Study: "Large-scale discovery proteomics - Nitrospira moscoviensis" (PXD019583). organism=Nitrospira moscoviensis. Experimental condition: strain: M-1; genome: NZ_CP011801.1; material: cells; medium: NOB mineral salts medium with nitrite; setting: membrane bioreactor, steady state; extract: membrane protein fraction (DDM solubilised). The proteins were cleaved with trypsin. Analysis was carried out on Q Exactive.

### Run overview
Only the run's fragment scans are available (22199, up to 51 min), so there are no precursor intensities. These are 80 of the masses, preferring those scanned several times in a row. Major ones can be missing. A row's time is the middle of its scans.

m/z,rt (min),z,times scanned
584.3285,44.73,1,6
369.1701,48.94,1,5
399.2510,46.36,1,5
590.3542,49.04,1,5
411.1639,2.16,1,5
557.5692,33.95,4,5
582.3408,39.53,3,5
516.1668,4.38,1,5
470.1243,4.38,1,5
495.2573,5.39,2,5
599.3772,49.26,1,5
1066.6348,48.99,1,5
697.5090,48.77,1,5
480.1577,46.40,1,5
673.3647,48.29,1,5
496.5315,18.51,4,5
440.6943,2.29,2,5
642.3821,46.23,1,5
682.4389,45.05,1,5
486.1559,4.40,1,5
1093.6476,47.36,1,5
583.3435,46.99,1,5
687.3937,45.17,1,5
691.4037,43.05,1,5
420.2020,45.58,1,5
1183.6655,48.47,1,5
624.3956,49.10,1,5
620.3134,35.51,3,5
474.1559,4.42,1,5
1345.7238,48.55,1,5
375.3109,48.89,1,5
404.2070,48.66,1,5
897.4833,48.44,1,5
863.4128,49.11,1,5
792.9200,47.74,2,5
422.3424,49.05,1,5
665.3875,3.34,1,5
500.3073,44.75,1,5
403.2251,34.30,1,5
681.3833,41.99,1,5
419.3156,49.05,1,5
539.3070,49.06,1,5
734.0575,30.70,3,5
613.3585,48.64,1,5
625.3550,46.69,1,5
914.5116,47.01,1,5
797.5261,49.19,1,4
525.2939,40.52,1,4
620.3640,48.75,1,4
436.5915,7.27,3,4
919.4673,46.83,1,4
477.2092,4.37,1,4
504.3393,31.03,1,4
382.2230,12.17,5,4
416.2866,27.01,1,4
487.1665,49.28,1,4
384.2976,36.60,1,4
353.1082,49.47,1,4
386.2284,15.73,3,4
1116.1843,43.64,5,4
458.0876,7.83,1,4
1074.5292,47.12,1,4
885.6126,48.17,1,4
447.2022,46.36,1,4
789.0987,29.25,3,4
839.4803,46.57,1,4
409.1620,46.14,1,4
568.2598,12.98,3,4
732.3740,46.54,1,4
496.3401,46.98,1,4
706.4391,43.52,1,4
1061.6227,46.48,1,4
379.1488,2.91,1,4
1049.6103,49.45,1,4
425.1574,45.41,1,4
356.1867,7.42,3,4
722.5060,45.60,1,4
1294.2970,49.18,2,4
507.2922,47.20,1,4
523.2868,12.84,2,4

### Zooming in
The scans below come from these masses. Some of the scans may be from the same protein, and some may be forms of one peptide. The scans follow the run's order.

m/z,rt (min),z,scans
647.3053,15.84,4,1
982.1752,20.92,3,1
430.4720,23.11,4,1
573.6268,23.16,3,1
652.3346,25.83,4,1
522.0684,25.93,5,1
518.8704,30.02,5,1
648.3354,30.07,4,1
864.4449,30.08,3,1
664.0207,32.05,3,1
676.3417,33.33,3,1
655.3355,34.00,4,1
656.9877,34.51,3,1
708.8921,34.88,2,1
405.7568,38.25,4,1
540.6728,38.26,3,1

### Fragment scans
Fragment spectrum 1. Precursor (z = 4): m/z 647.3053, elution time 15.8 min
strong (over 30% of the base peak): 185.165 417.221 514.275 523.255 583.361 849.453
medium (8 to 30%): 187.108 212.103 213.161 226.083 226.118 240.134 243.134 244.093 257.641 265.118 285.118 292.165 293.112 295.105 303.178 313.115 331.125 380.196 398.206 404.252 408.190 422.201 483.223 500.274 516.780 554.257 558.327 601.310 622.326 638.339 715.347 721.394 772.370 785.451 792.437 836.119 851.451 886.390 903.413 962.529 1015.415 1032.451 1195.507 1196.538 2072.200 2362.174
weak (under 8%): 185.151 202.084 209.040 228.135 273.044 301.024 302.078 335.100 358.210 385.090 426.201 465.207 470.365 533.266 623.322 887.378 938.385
Match: VLENGNKEDTYKYEMGNSPNGAR (very likely, 90%)
Protein: Lipoprotein SmpA/OmlA domain-containing protein (NITMOv2_4555, A0A0K2GJA1)
What each peak is: 185.165 a2, 213.161 b2, 257.641 y5++, 303.178 y3, 417.221 y4, 514.275 y5, 601.310 y6, 715.347 y7, 772.370 y8, 886.390 y9-NH3, 903.413 y9, 1032.451 y10, 1195.507 y11

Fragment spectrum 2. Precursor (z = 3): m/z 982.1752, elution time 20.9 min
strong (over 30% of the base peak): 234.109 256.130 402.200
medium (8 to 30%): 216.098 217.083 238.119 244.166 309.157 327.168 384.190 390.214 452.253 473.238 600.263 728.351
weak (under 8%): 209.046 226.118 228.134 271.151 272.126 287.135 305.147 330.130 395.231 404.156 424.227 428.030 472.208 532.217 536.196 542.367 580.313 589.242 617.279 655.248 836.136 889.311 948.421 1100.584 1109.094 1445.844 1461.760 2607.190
Match: AAEEAQQQLIKRPQPEINATPASAPASQ (very likely, 90%)
Protein: Lipoprotein SmpA/OmlA domain-containing protein (NITMOv2_4555, A0A0K2GJA1)
What each peak is: 216.098 y2-H2O, 217.083 y2-NH3, 226.118 PQ internal, 228.134 IN internal, 234.109 y2, 238.119 PAS-H2O internal, 256.130 PAS internal, 272.126 b3, 287.135 y3-H2O, 305.147 y3, 327.168 PASA internal, 330.130 AEE internal, 384.190 y4-H2O, 402.200 y4, 472.208 b5, 473.238 y5, 600.263 b6, 728.351 y8, 1100.584 b20-NH3++, 1109.094 b20++

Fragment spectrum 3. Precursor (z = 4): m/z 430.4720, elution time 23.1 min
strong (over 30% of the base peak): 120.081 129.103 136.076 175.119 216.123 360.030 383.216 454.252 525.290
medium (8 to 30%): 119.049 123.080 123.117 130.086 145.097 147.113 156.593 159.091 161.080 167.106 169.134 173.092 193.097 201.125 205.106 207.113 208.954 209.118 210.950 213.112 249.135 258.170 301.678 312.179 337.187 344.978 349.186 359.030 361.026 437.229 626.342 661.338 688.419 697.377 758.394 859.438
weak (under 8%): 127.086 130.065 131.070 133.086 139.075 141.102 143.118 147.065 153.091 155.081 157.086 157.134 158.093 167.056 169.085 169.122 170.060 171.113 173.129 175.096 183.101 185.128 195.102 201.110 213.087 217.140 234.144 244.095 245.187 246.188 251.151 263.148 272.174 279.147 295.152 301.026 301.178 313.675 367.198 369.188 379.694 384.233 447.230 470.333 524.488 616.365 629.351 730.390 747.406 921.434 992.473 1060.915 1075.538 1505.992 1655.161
Match: TPDRLFEYATAAAHR (near certain, 99%)
Protein: N5-carboxyaminoimidazole ribonucleotide mutase (purE, A0A0K2GI72)
What each peak is: 120.081 F immonium, 136.076 Y immonium, 156.593 y2++, 158.093 y1-NH3, 171.113 a2, 175.119 y1, 263.148 y5++, 295.152 y2-NH3, 312.179 y2, 313.675 y6++, 369.188 PDR internal, 383.216 y3, 437.229 y4-NH3, 454.252 y4, 525.290 y5, 626.342 y6, 697.377 y7, 730.390 b6, 859.438 b7

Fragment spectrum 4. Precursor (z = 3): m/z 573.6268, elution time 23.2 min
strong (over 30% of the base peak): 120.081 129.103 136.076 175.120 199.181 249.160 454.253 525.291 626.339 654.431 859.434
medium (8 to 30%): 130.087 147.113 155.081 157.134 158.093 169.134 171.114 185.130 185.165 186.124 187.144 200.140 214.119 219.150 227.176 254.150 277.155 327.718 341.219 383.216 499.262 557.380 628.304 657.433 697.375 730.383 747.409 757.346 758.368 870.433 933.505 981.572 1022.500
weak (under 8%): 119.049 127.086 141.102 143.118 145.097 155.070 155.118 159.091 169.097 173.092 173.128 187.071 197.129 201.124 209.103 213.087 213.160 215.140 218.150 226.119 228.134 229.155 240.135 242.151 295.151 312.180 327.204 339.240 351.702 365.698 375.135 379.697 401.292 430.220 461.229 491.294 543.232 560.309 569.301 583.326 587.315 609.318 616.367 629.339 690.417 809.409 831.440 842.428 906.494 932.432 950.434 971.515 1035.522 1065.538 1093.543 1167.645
Same neutral mass as scan 3, at another charge and at about the same time. Shared peaks include that scan's b7, y1, y2, y3, y4, y5, y6 and y7.
Match: TPDRLFEYATAAAHR (near certain, 99%)
Protein: N5-carboxyaminoimidazole ribonucleotide mutase (purE, A0A0K2GI72)
What each peak is: 120.081 F immonium, 136.076 Y immonium, 158.093 y1-NH3, 171.114 a2, 175.120 y1, 214.119 AAA internal, 295.151 y2-NH3, 312.180 y2, 365.698 b6++, 383.216 y3, 430.220 b7++, 454.253 y4, 525.291 y5, 583.326 b5, 609.318 y6-NH3, 626.339 y6, 629.339 PDRLF internal, 697.375 y7, 730.383 b6, 809.409 y14++, 831.440 a7, 842.428 y8-H2O, 859.434 b7, 1022.500 b8, 1065.538 a9, 1093.543 b9

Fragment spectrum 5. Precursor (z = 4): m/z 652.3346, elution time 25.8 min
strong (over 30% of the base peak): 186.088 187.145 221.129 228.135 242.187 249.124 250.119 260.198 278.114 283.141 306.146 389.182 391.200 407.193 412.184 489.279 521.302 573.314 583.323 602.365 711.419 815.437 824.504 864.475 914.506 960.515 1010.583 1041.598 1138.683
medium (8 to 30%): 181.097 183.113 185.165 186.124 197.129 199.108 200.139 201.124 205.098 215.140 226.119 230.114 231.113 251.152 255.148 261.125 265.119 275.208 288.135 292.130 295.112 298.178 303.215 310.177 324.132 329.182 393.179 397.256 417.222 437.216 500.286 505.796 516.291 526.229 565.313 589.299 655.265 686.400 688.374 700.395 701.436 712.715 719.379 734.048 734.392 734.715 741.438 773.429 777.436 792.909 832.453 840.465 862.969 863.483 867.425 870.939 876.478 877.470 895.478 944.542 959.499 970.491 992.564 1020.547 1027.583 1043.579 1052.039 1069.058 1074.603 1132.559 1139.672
Match: TGFTPGQENEFM(ox)IKWLKGEHIK (near certain, 98%)
Protein: Putative Nitrite oxidoreductase, alpha subunit (NITMOv2_4538, A0A0K2GJY5)
What each peak is: 242.187 y2-H2O, 260.198 y2, 283.141 PGQ internal, 288.135 b3-H2O, 306.146 b3, 324.132 GEH internal, 389.182 b4-H2O, 397.256 y3, 407.193 b4, 412.184 PGQE internal, 437.216 GEHI internal, 505.796 y8++, 526.229 PGQEN internal, 565.313 y5-H2O, 583.323 y5, 711.419 y6, 734.048 y18+++, 741.438 y12-CH4SO++, 773.429 y12++, 824.504 y7, 959.499 y15++, 992.564 y8-H2O, 1010.583 y8, 1052.039 y17++, 1138.683 y9
Likely also present: NYLVELGVGANR, 2+, precursor 652.85. Ions: 278.114 b2, 391.200 b3, 417.222 y4, 516.291 y5, 573.314 y6, 686.400 y7, 815.437 y8, 914.506 y9

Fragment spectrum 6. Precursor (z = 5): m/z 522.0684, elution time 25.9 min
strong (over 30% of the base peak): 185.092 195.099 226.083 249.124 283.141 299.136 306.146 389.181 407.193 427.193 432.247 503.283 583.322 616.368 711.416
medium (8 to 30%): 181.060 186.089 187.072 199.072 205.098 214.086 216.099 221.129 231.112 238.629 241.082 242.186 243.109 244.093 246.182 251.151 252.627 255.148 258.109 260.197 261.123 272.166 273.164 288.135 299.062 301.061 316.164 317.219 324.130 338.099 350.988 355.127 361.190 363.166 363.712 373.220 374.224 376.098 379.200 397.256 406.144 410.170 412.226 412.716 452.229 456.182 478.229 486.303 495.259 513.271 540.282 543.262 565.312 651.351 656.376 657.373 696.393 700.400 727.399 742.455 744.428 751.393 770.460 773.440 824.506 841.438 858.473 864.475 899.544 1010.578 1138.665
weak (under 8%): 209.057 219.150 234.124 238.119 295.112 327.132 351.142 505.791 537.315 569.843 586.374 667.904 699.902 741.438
The same neutral mass as scan 5, at another charge and at about the same time. Shared peaks include that scan's y3, y5, y6, y7, y8, y8++, y9 and y12++.
Match: TGFTPGQENEFM(ox)IKWLKGEHIK (near certain, 99%)
Protein: Putative Nitrite oxidoreductase, alpha subunit (NITMOv2_4538, A0A0K2GJY5)
What each peak is: 242.186 y2-H2O, 260.197 y2, 283.141 PGQ internal, 288.135 b3-H2O, 306.146 b3, 324.130 GEH internal, 379.200 a4, 389.181 b4-H2O, 397.256 y3, 407.193 b4, 452.229 KGEH internal, 505.791 y8++, 543.262 b6-H2O, 565.312 y5-H2O, 569.843 y9++, 583.322 y5, 667.904 y11-CH4SO++, 699.902 y11++, 711.416 y6, 741.438 y12-CH4SO++, 773.440 y12++, 824.506 y7, 1010.578 y8, 1138.665 y9

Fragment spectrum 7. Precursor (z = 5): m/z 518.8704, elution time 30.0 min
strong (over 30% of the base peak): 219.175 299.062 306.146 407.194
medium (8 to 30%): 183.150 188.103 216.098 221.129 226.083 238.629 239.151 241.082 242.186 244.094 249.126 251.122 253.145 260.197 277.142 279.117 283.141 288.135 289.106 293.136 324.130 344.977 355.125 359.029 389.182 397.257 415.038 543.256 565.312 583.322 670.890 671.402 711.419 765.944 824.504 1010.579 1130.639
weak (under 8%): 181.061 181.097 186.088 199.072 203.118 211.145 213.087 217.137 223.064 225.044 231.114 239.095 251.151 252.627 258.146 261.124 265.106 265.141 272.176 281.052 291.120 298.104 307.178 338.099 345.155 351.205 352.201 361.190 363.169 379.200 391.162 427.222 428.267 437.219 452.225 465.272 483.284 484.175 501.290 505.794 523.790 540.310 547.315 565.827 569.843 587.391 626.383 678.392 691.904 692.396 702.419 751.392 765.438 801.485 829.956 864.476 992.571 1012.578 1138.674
Relative to scan 6, the neutral mass is about 15.99 Da lighter. Recurring here: scan 6's y3, y5, y6, y7, y8, y8++, y9 and y9++. Shifted by that mass, divided by the ion's charge: that scan's y11++ to 691.904, y12++ to 765.438.
Match: TGFTPGQENEFMIKWLKGEHIK (near certain, 99%)
Protein: Putative Nitrite oxidoreductase, alpha subunit (NITMOv2_4538, A0A0K2GJY5)
What each peak is: 242.186 y2-H2O, 260.197 y2, 283.141 PGQ internal, 288.135 b3-H2O, 306.146 b3, 324.130 GEH internal, 379.200 a4, 389.182 b4-H2O, 391.162 NEF internal, 397.257 y3, 407.194 b4, 428.267 IKW internal, 437.219 GEHI internal, 452.225 KGEH internal, 505.794 y8++, 543.256 b6-H2O, 565.312 y5-H2O, 569.843 y9++, 583.322 y5, 626.383 y10++, 691.904 y11++, 711.419 y6, 765.438 y12++, 765.944 y12++ iso1, 824.504 y7, 829.956 y13++, 992.571 y8-H2O, 1010.579 y8, 1138.674 y9

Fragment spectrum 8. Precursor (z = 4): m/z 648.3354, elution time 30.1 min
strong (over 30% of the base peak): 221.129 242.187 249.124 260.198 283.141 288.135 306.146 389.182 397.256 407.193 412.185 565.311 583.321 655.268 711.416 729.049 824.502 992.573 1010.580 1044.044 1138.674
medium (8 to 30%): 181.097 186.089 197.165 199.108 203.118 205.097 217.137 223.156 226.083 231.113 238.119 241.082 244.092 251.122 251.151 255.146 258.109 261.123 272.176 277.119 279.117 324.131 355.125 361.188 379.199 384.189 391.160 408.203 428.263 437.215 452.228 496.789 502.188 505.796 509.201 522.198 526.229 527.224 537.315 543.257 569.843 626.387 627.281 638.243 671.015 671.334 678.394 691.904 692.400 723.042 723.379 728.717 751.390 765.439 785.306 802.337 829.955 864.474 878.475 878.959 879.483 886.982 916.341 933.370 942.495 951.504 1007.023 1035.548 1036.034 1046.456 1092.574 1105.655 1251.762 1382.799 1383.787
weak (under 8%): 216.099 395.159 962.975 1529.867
Same neutral mass as scan 7, at another charge and at about the same time. Recurring here: that scan's y8, y8++, y9, y9++, y10++, y11++, y12++ and y13++.
Match: TGFTPGQENEFMIKWLKGEHIK (near certain, 98%)
Protein: Putative Nitrite oxidoreductase, alpha subunit (NITMOv2_4538, A0A0K2GJY5)
What each peak is: 181.097 TP-H2O internal, 186.089 GQ internal, 199.108 TP internal, 205.097 GF internal, 216.099 EN-CO internal, 221.129 FT-CO internal, 223.156 HI-CO internal, 226.083 EN-H2O internal, 231.113 FT-H2O internal, 242.187 y2-H2O, 244.092 EN internal, 249.124 FT internal, 251.122 FM-CO internal, 251.151 HI internal, 258.109 QE internal, 260.198 y2, 277.119 EF internal, 279.117 FM internal, 283.141 PGQ internal, 288.135 b3-H2O, 306.146 b3, 324.131 GEH internal, 379.199 a4, 384.189 TPGQ internal, 389.182 b4-H2O, 391.160 NEF internal, 397.256 y3, 407.193 b4, 412.185 PGQE internal, 437.215 GEHI internal, 452.228 KGEH internal, 496.789 y8-H2O++, 505.796 y8++, 526.229 PGQEN internal, 543.257 b6-H2O, 565.311 y5-H2O, 569.843 y9++, 583.321 y5, 626.387 y10++, 655.268 PGQENE internal, 691.904 y11++, 692.400 y11++ iso1, 711.416 y6, 728.717 y18+++, 729.049 y18+++ iso1, 765.439 y12++, 824.502 y7, 829.955 y13++, 878.475 y14-NH3++, 886.982 y14++, 942.495 y15-H2O++, 951.504 y15++, 992.573 y8-H2O, 1007.023 y16-NH3++, 1010.580 y8, 1044.044 y17++, 1092.574 y18++, 1138.674 y9, 1251.762 y10, 1382.799 y11, 1529.867 y12

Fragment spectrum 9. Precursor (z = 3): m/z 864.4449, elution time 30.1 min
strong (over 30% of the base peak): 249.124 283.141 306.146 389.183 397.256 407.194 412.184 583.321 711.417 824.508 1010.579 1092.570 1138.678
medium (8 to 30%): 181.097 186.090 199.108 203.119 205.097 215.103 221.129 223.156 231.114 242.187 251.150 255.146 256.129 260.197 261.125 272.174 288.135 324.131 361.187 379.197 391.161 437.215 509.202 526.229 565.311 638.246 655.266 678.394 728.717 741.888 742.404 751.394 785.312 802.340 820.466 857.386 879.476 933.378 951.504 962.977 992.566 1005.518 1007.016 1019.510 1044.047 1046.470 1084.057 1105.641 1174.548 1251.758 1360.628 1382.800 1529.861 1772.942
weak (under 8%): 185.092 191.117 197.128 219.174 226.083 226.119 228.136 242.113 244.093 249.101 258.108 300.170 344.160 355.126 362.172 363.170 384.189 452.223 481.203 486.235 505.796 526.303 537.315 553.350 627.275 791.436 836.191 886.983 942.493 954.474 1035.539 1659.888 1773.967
Match: TGFTPGQENEFMIKWLKGEHIK isolated at M+1 (near certain, 98%)
Protein: Putative Nitrite oxidoreductase, alpha subunit (NITMOv2_4538, A0A0K2GJY5)
What each peak is: 181.097 TP-H2O internal, 186.090 GQ internal, 199.108 TP internal, 205.097 GF internal, 221.129 FT-CO internal, 223.156 HI-CO internal, 226.083 EN-H2O internal, 231.114 FT-H2O internal, 242.187 y2-H2O, 244.093 EN internal, 249.124 FT internal, 251.150 HI internal, 256.129 TPG internal, 258.108 QE internal, 260.197 y2, 272.174 WL-CO internal, 283.141 PGQ internal, 288.135 b3-H2O, 300.170 WL internal, 306.146 b3, 324.131 GEH internal, 379.197 a4, 384.189 TPGQ internal, 389.183 b4-H2O, 391.161 NEF internal, 397.256 y3, 407.194 b4, 412.184 PGQE internal, 437.215 GEHI internal, 486.235 b5-H2O, 505.796 y8++, 526.229 PGQEN internal, 526.303 y4, 565.311 y5-H2O, 583.321 y5, 655.266 PGQENE internal, 711.417 y6, 824.508 y7, 886.983 y14++, 942.493 y15-H2O++, 951.504 y15++, 992.566 y8-H2O, 1007.016 y16-NH3++, 1010.579 y8, 1035.539 y17-NH3++, 1044.047 y17++, 1084.057 y18-NH3++, 1092.570 y18++, 1138.678 y9, 1251.758 y10, 1382.800 y11, 1529.861 y12, 1772.942 y14

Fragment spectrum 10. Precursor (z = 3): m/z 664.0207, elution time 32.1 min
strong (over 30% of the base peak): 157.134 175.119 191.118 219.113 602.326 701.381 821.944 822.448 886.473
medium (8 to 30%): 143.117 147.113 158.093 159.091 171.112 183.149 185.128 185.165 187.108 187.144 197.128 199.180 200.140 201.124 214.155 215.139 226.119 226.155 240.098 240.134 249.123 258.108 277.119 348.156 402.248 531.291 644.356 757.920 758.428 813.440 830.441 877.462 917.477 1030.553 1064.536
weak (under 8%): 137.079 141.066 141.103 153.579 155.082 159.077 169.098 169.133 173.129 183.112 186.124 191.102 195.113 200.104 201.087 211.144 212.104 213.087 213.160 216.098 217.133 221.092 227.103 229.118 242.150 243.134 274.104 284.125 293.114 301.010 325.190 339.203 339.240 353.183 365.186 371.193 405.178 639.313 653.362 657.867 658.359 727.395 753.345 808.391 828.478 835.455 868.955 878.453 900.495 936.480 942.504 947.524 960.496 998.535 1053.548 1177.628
Match: AFEQLSQRLSEVAEQVR (near certain, 99%)
Protein: Uncharacterized protein (NITMOv2_4574, A0A0K2GK18)
What each peak is: 143.117 VA-CO internal, 158.093 y1-NH3, 171.112 VA internal, 173.129 LS-CO internal, 175.119 y1, 183.112 LS-H2O internal, 191.118 a2, 201.087 AE internal, 201.124 LS internal, 214.155 QL-CO internal, 216.098 SQ internal, 219.113 b2, 229.118 EV internal, 240.098 EQ-H2O internal, 242.150 QL internal, 249.123 FE-CO internal, 258.108 EQ internal, 277.119 FE internal, 348.156 b3, 353.183 EQL-H2O internal, 371.193 EQL internal, 402.248 y3, 405.178 FEQ internal, 531.291 y4, 602.326 y5, 657.867 y11++, 757.920 y13++, 758.428 y13++ iso1, 813.440 y14-NH3++, 821.944 y14++, 822.448 y14++ iso1, 830.441 y7, 877.462 y15-H2O++, 886.473 y15++, 917.477 y8, 960.496 b8, 1030.553 y9

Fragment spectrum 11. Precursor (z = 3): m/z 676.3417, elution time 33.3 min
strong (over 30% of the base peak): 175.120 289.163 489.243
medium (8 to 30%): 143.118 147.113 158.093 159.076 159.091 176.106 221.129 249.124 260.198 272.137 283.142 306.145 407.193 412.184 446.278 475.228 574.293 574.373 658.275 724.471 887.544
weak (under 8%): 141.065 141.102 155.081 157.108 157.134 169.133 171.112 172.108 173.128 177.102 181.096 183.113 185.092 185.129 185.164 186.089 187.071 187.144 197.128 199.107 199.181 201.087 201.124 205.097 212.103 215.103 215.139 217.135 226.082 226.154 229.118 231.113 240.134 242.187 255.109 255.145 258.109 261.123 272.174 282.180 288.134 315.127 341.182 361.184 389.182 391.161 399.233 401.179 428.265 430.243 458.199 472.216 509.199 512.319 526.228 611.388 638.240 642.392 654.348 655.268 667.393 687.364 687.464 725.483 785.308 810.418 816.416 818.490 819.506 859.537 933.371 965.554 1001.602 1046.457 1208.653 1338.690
Match: TGFTPGQENEFMIKWLK isolated at M+1 (near certain, 98%)
Protein: Putative Nitrite oxidoreductase, alpha subunit (NITMOv2_4538, A0A0K2GJY5)
What each peak is: 141.065 b2-H2O, 147.113 y1, 159.076 b2, 159.091 W immonium, 242.187 y2-H2O, 260.198 y2, 288.134 b3-H2O, 306.145 b3, 389.182 b4-H2O, 407.193 b4, 428.265 y3-H2O, 446.278 y3, 574.293 y14+++, 574.373 y4, 810.418 y13++, 1208.653 y9

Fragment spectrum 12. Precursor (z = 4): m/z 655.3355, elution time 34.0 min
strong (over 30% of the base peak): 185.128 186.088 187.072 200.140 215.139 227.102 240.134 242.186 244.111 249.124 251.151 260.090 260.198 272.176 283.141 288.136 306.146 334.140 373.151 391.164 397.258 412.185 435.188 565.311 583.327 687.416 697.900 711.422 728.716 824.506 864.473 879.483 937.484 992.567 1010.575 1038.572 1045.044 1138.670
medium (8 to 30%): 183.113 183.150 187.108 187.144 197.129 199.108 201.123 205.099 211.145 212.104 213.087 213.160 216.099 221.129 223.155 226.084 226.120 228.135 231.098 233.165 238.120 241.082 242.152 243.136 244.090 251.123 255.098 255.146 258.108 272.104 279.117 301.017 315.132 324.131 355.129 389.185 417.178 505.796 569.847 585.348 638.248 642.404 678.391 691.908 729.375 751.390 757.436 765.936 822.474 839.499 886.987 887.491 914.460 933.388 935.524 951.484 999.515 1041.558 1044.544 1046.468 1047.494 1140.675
Compared with scan 7, this peptide measures about 28.00 Da heavier. Recurring here: that scan's y5, y6, y7, y8, y8++, y9, y9++ and y11++. Moved by the same mass: scan 7's b3 to 334.140, b4 to 435.188.
Match: (fo)-TGFTPGQENEFMIKWLKGEHIK (very likely, 85%)
Protein: Putative Nitrite oxidoreductase, alpha subunit (NITMOv2_4538, A0A0K2GJY5)
What each peak is: 187.072 b2, 242.186 y2-H2O, 255.146 y4-NH3++, 260.198 y2, 283.141 PGQ internal, 306.146 a3, 315.132 GQE internal, 324.131 GEH internal, 334.140 b3, 373.151 NEF-H2O internal, 391.164 NEF internal, 397.258 y3, 412.185 PGQE internal, 417.178 b4-H2O, 435.188 b4, 505.796 y8++, 565.311 y5-H2O, 569.847 y9++, 583.327 y5, 691.908 y11++, 711.422 y6, 728.716 y18+++, 824.506 y7, 886.987 y14++, 887.491 y14++ iso1, 951.484 y15++, 992.567 y8-H2O, 1010.575 y8, 1138.670 y9

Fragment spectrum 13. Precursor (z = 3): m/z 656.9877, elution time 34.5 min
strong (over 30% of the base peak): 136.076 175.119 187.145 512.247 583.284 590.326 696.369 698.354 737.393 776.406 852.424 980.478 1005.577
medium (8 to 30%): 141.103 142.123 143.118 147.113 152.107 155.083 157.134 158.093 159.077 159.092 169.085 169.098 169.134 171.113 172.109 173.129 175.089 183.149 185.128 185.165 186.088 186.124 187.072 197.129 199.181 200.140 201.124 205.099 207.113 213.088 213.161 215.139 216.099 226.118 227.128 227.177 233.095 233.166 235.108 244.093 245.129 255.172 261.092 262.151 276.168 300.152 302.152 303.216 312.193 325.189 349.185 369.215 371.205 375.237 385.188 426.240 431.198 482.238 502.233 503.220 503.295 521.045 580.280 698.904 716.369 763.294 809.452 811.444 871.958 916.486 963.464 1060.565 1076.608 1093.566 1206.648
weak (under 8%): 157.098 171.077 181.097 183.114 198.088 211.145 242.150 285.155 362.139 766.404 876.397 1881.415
Match: METSQADLLQDFSQVTR (near certain, 99%)
Protein: Uncharacterized protein (NITMOv2_4574, A0A0K2GK18)
What each peak is: 158.093 y1-NH3, 175.119 y1, 233.095 a2, 261.092 b2, 276.168 y2, 362.139 b3, 375.237 y3, 503.295 y4, 590.326 y5, 737.393 y6, 763.294 b7, 852.424 y7, 963.464 y8-NH3, 980.478 y8, 1093.566 y9, 1206.648 y10

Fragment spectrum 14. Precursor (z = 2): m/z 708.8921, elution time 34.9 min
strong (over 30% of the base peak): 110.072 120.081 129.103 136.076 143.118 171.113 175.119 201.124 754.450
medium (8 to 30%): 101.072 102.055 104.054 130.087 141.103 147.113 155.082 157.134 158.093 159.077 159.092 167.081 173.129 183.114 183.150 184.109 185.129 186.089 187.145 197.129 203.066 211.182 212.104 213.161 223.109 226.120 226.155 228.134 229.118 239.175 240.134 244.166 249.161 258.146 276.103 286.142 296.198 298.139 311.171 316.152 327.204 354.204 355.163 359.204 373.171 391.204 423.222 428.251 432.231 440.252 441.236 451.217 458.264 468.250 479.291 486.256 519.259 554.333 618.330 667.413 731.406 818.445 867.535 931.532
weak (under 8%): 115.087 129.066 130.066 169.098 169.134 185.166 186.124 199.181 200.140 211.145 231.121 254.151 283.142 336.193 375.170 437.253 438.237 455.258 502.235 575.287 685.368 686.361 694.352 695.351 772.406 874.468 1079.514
Match: GLDSLLSIVQM(ox)PK (near certain, 99%)
Protein: N5-carboxyaminoimidazole ribonucleotide mutase (purE, A0A0K2GI72)
What each peak is: 101.072 Q immonium, 104.054 M immonium, 129.103 y1-H2O, 130.087 y1-NH3, 143.118 a2, 147.113 y1, 171.113 b2, 226.155 y2-H2O, 244.166 y2, 258.146 a3, 286.142 b3, 298.139 LDS-H2O internal, 316.152 LDS internal, 327.204 y3-CH4SO, 355.163 b4-H2O, 373.171 b4, 375.170 VQM(ox) internal, 391.204 y3, 428.251 SIVQ internal, 458.264 a5, 468.250 b5-H2O, 486.256 b5, 502.235 y4-NH3, 519.259 y4, 554.333 y5-CH4SO, 618.330 y5, 667.413 y6-CH4SO, 686.361 b7, 731.406 y6, 754.450 y7-CH4SO, 818.445 y7, 867.535 y8-CH4SO, 931.532 y8

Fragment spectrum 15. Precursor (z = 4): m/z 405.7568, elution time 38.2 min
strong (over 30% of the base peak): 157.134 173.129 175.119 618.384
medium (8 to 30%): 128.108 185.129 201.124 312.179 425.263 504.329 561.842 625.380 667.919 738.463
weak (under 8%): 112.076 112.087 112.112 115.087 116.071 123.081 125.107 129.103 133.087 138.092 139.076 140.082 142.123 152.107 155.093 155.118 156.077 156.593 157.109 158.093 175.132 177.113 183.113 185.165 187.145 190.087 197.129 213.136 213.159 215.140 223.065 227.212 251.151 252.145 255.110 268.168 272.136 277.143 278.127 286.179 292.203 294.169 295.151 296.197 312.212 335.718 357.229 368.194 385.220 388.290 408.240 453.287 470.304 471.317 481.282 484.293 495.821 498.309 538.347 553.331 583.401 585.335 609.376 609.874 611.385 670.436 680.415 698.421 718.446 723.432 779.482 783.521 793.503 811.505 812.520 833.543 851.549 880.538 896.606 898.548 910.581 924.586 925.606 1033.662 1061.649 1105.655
Match: ALTVLDRILSLIHR (near certain, 99%)
Protein: Uncharacterized protein (NITMOv2_4574, A0A0K2GK18)
What each peak is: 112.087 R-NH3 immonium, 156.593 y2++, 157.109 y1-H2O, 157.134 a2, 158.093 y1-NH3, 173.129 TV-CO internal, 175.119 y1, 183.113 TV-H2O internal, 185.129 b2, 185.165 VL-CO internal, 187.145 LT-CO internal, 197.129 LT-H2O internal, 201.124 TV internal, 213.136 y3++, 213.159 VL internal, 215.140 LT internal, 251.151 IH internal, 268.168 b3-H2O, 272.136 DR internal, 286.179 b3, 294.169 y2-H2O, 295.151 y2-NH3, 312.179 y2, 385.220 LDR internal, 408.240 y3-NH3, 425.263 y3, 484.293 VLDR internal, 504.329 y8++, 538.347 y4, 553.331 y9-NH3++, 561.842 y9++, 609.376 y10-H2O++, 609.874 y10-NH3++, 618.384 y10++, 625.380 y5, 667.919 y11++, 718.446 y12++, 738.463 y6, 833.543 y7-H2O, 851.549 y7, 1105.655 y9-NH3

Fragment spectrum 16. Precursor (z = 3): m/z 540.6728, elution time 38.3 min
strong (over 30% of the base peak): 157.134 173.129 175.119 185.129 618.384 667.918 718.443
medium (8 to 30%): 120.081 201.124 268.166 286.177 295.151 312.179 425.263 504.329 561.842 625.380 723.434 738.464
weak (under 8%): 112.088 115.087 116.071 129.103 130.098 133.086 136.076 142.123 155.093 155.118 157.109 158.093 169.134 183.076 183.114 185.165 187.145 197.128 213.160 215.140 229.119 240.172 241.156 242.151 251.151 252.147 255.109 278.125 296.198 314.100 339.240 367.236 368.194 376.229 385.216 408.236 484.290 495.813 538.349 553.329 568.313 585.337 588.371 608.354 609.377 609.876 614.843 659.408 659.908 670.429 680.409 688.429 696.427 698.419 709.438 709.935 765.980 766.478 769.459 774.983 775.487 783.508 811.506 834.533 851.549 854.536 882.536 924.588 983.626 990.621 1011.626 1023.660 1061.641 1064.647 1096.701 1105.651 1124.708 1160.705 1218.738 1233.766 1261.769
Same neutral mass as scan 15, in a different charge state and at about the same time. The peaks in common include scan 15's y5, y6, y7, y8++, y9++, y10++, y11++ and y12++.
Match: ALTVLDRILSLIHR (near certain, 99%)
Protein: Uncharacterized protein (NITMOv2_4574, A0A0K2GK18)
What each peak is: 112.088 R-NH3 immonium, 157.109 y1-H2O, 157.134 a2, 158.093 y1-NH3, 173.129 TV-CO internal, 175.119 y1, 183.114 TV-H2O internal, 185.129 b2, 185.165 VL-CO internal, 187.145 LT-CO internal, 197.128 LT-H2O internal, 201.124 TV internal, 213.160 VL internal, 215.140 LT internal, 229.119 LD internal, 251.151 IH internal, 268.166 b3-H2O, 286.177 b3, 295.151 y2-NH3, 312.179 y2, 367.236 b4-H2O, 376.229 b7-H2O++, 408.236 y3-NH3, 425.263 y3, 484.290 VLDR internal, 495.813 y8-NH3++, 504.329 y8++, 538.349 y4, 553.329 y9-NH3++, 561.842 y9++, 608.354 y5-NH3, 609.377 y10-H2O++, 609.876 y10-NH3++, 618.384 y10++, 625.380 y5, 659.408 y11-NH3++, 659.908 y11-NH3++ iso1, 667.918 y11++, 709.438 y12-H2O++, 709.935 y12-NH3++, 718.443 y12++, 738.464 y6, 765.980 y13-H2O++, 766.478 y13-NH3++, 769.459 b7, 774.983 y13++, 775.487 y13++ iso1, 851.549 y7, 882.536 b8, 990.621 y8-NH3, 1064.647 b10-H2O, 1105.651 y9-NH3, 1218.738 y10-NH3

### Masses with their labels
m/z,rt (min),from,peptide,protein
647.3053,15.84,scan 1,VLENGNKEDTYKYEMGNSPNGAR,Lipoprotein SmpA/OmlA domain-containing protein (A0A0K2GJA1)
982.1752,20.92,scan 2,AAEEAQQQLIKRPQPEINATPASAPASQ,Lipoprotein SmpA/OmlA domain-containing protein (A0A0K2GJA1)
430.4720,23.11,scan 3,TPDRLFEYATAAAHR,purE
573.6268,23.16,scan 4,TPDRLFEYATAAAHR,purE
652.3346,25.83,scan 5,TGFTPGQENEFM(ox)IKWLKGEHIK,"Putative Nitrite oxidoreductase, alpha subunit (A0A0K2GJY5)"
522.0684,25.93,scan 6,TGFTPGQENEFM(ox)IKWLKGEHIK,"Putative Nitrite oxidoreductase, alpha subunit (A0A0K2GJY5)"
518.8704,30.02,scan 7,TGFTPGQENEFMIKWLKGEHIK,"Putative Nitrite oxidoreductase, alpha subunit (A0A0K2GJY5)"
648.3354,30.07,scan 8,TGFTPGQENEFMIKWLKGEHIK,"Putative Nitrite oxidoreductase, alpha subunit (A0A0K2GJY5)"
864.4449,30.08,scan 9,TGFTPGQENEFMIKWLKGEHIK isolated at M+1,"Putative Nitrite oxidoreductase, alpha subunit (A0A0K2GJY5)"
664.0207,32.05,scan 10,AFEQLSQRLSEVAEQVR,Uncharacterized protein (A0A0K2GK18)
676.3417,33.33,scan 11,TGFTPGQENEFMIKWLK isolated at M+1,"Putative Nitrite oxidoreductase, alpha subunit (A0A0K2GJY5)"
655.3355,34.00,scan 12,(fo)-TGFTPGQENEFMIKWLKGEHIK,"Putative Nitrite oxidoreductase, alpha subunit (A0A0K2GJY5)"
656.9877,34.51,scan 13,METSQADLLQDFSQVTR,Uncharacterized protein (A0A0K2GK18)
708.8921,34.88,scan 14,GLDSLLSIVQM(ox)PK,purE
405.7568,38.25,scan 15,ALTVLDRILSLIHR,Uncharacterized protein (A0A0K2GK18)
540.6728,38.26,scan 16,ALTVLDRILSLIHR,Uncharacterized protein (A0A0K2GK18)

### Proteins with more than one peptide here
- Scans 1 and 2: 2 peptides of Lipoprotein SmpA/OmlA domain-containing protein (NITMOv2_4555, A0A0K2GJA1). These scans cover residues 57-79 and 138-165 of its 165 residues.
- Scans 3, 4 and 14: 2 peptides of N5-carboxyaminoimidazole ribonucleotide mutase (purE, A0A0K2GI72). These scans cover residues 63-77 and 116-128 of its 196 residues.
- Scans 5, 6, 7, 8, 9, 11 and 12: 2 peptides of Putative Nitrite oxidoreductase, alpha subunit (NITMOv2_4538, A0A0K2GJY5). These scans cover residues 1121-1142 of its 1145 residues.
- Scans 10, 13, 15 and 16: 3 peptides of Uncharacterized protein (NITMOv2_4574, A0A0K2GK18). These scans cover residues 1-34 and 110-123 of its 245 residues.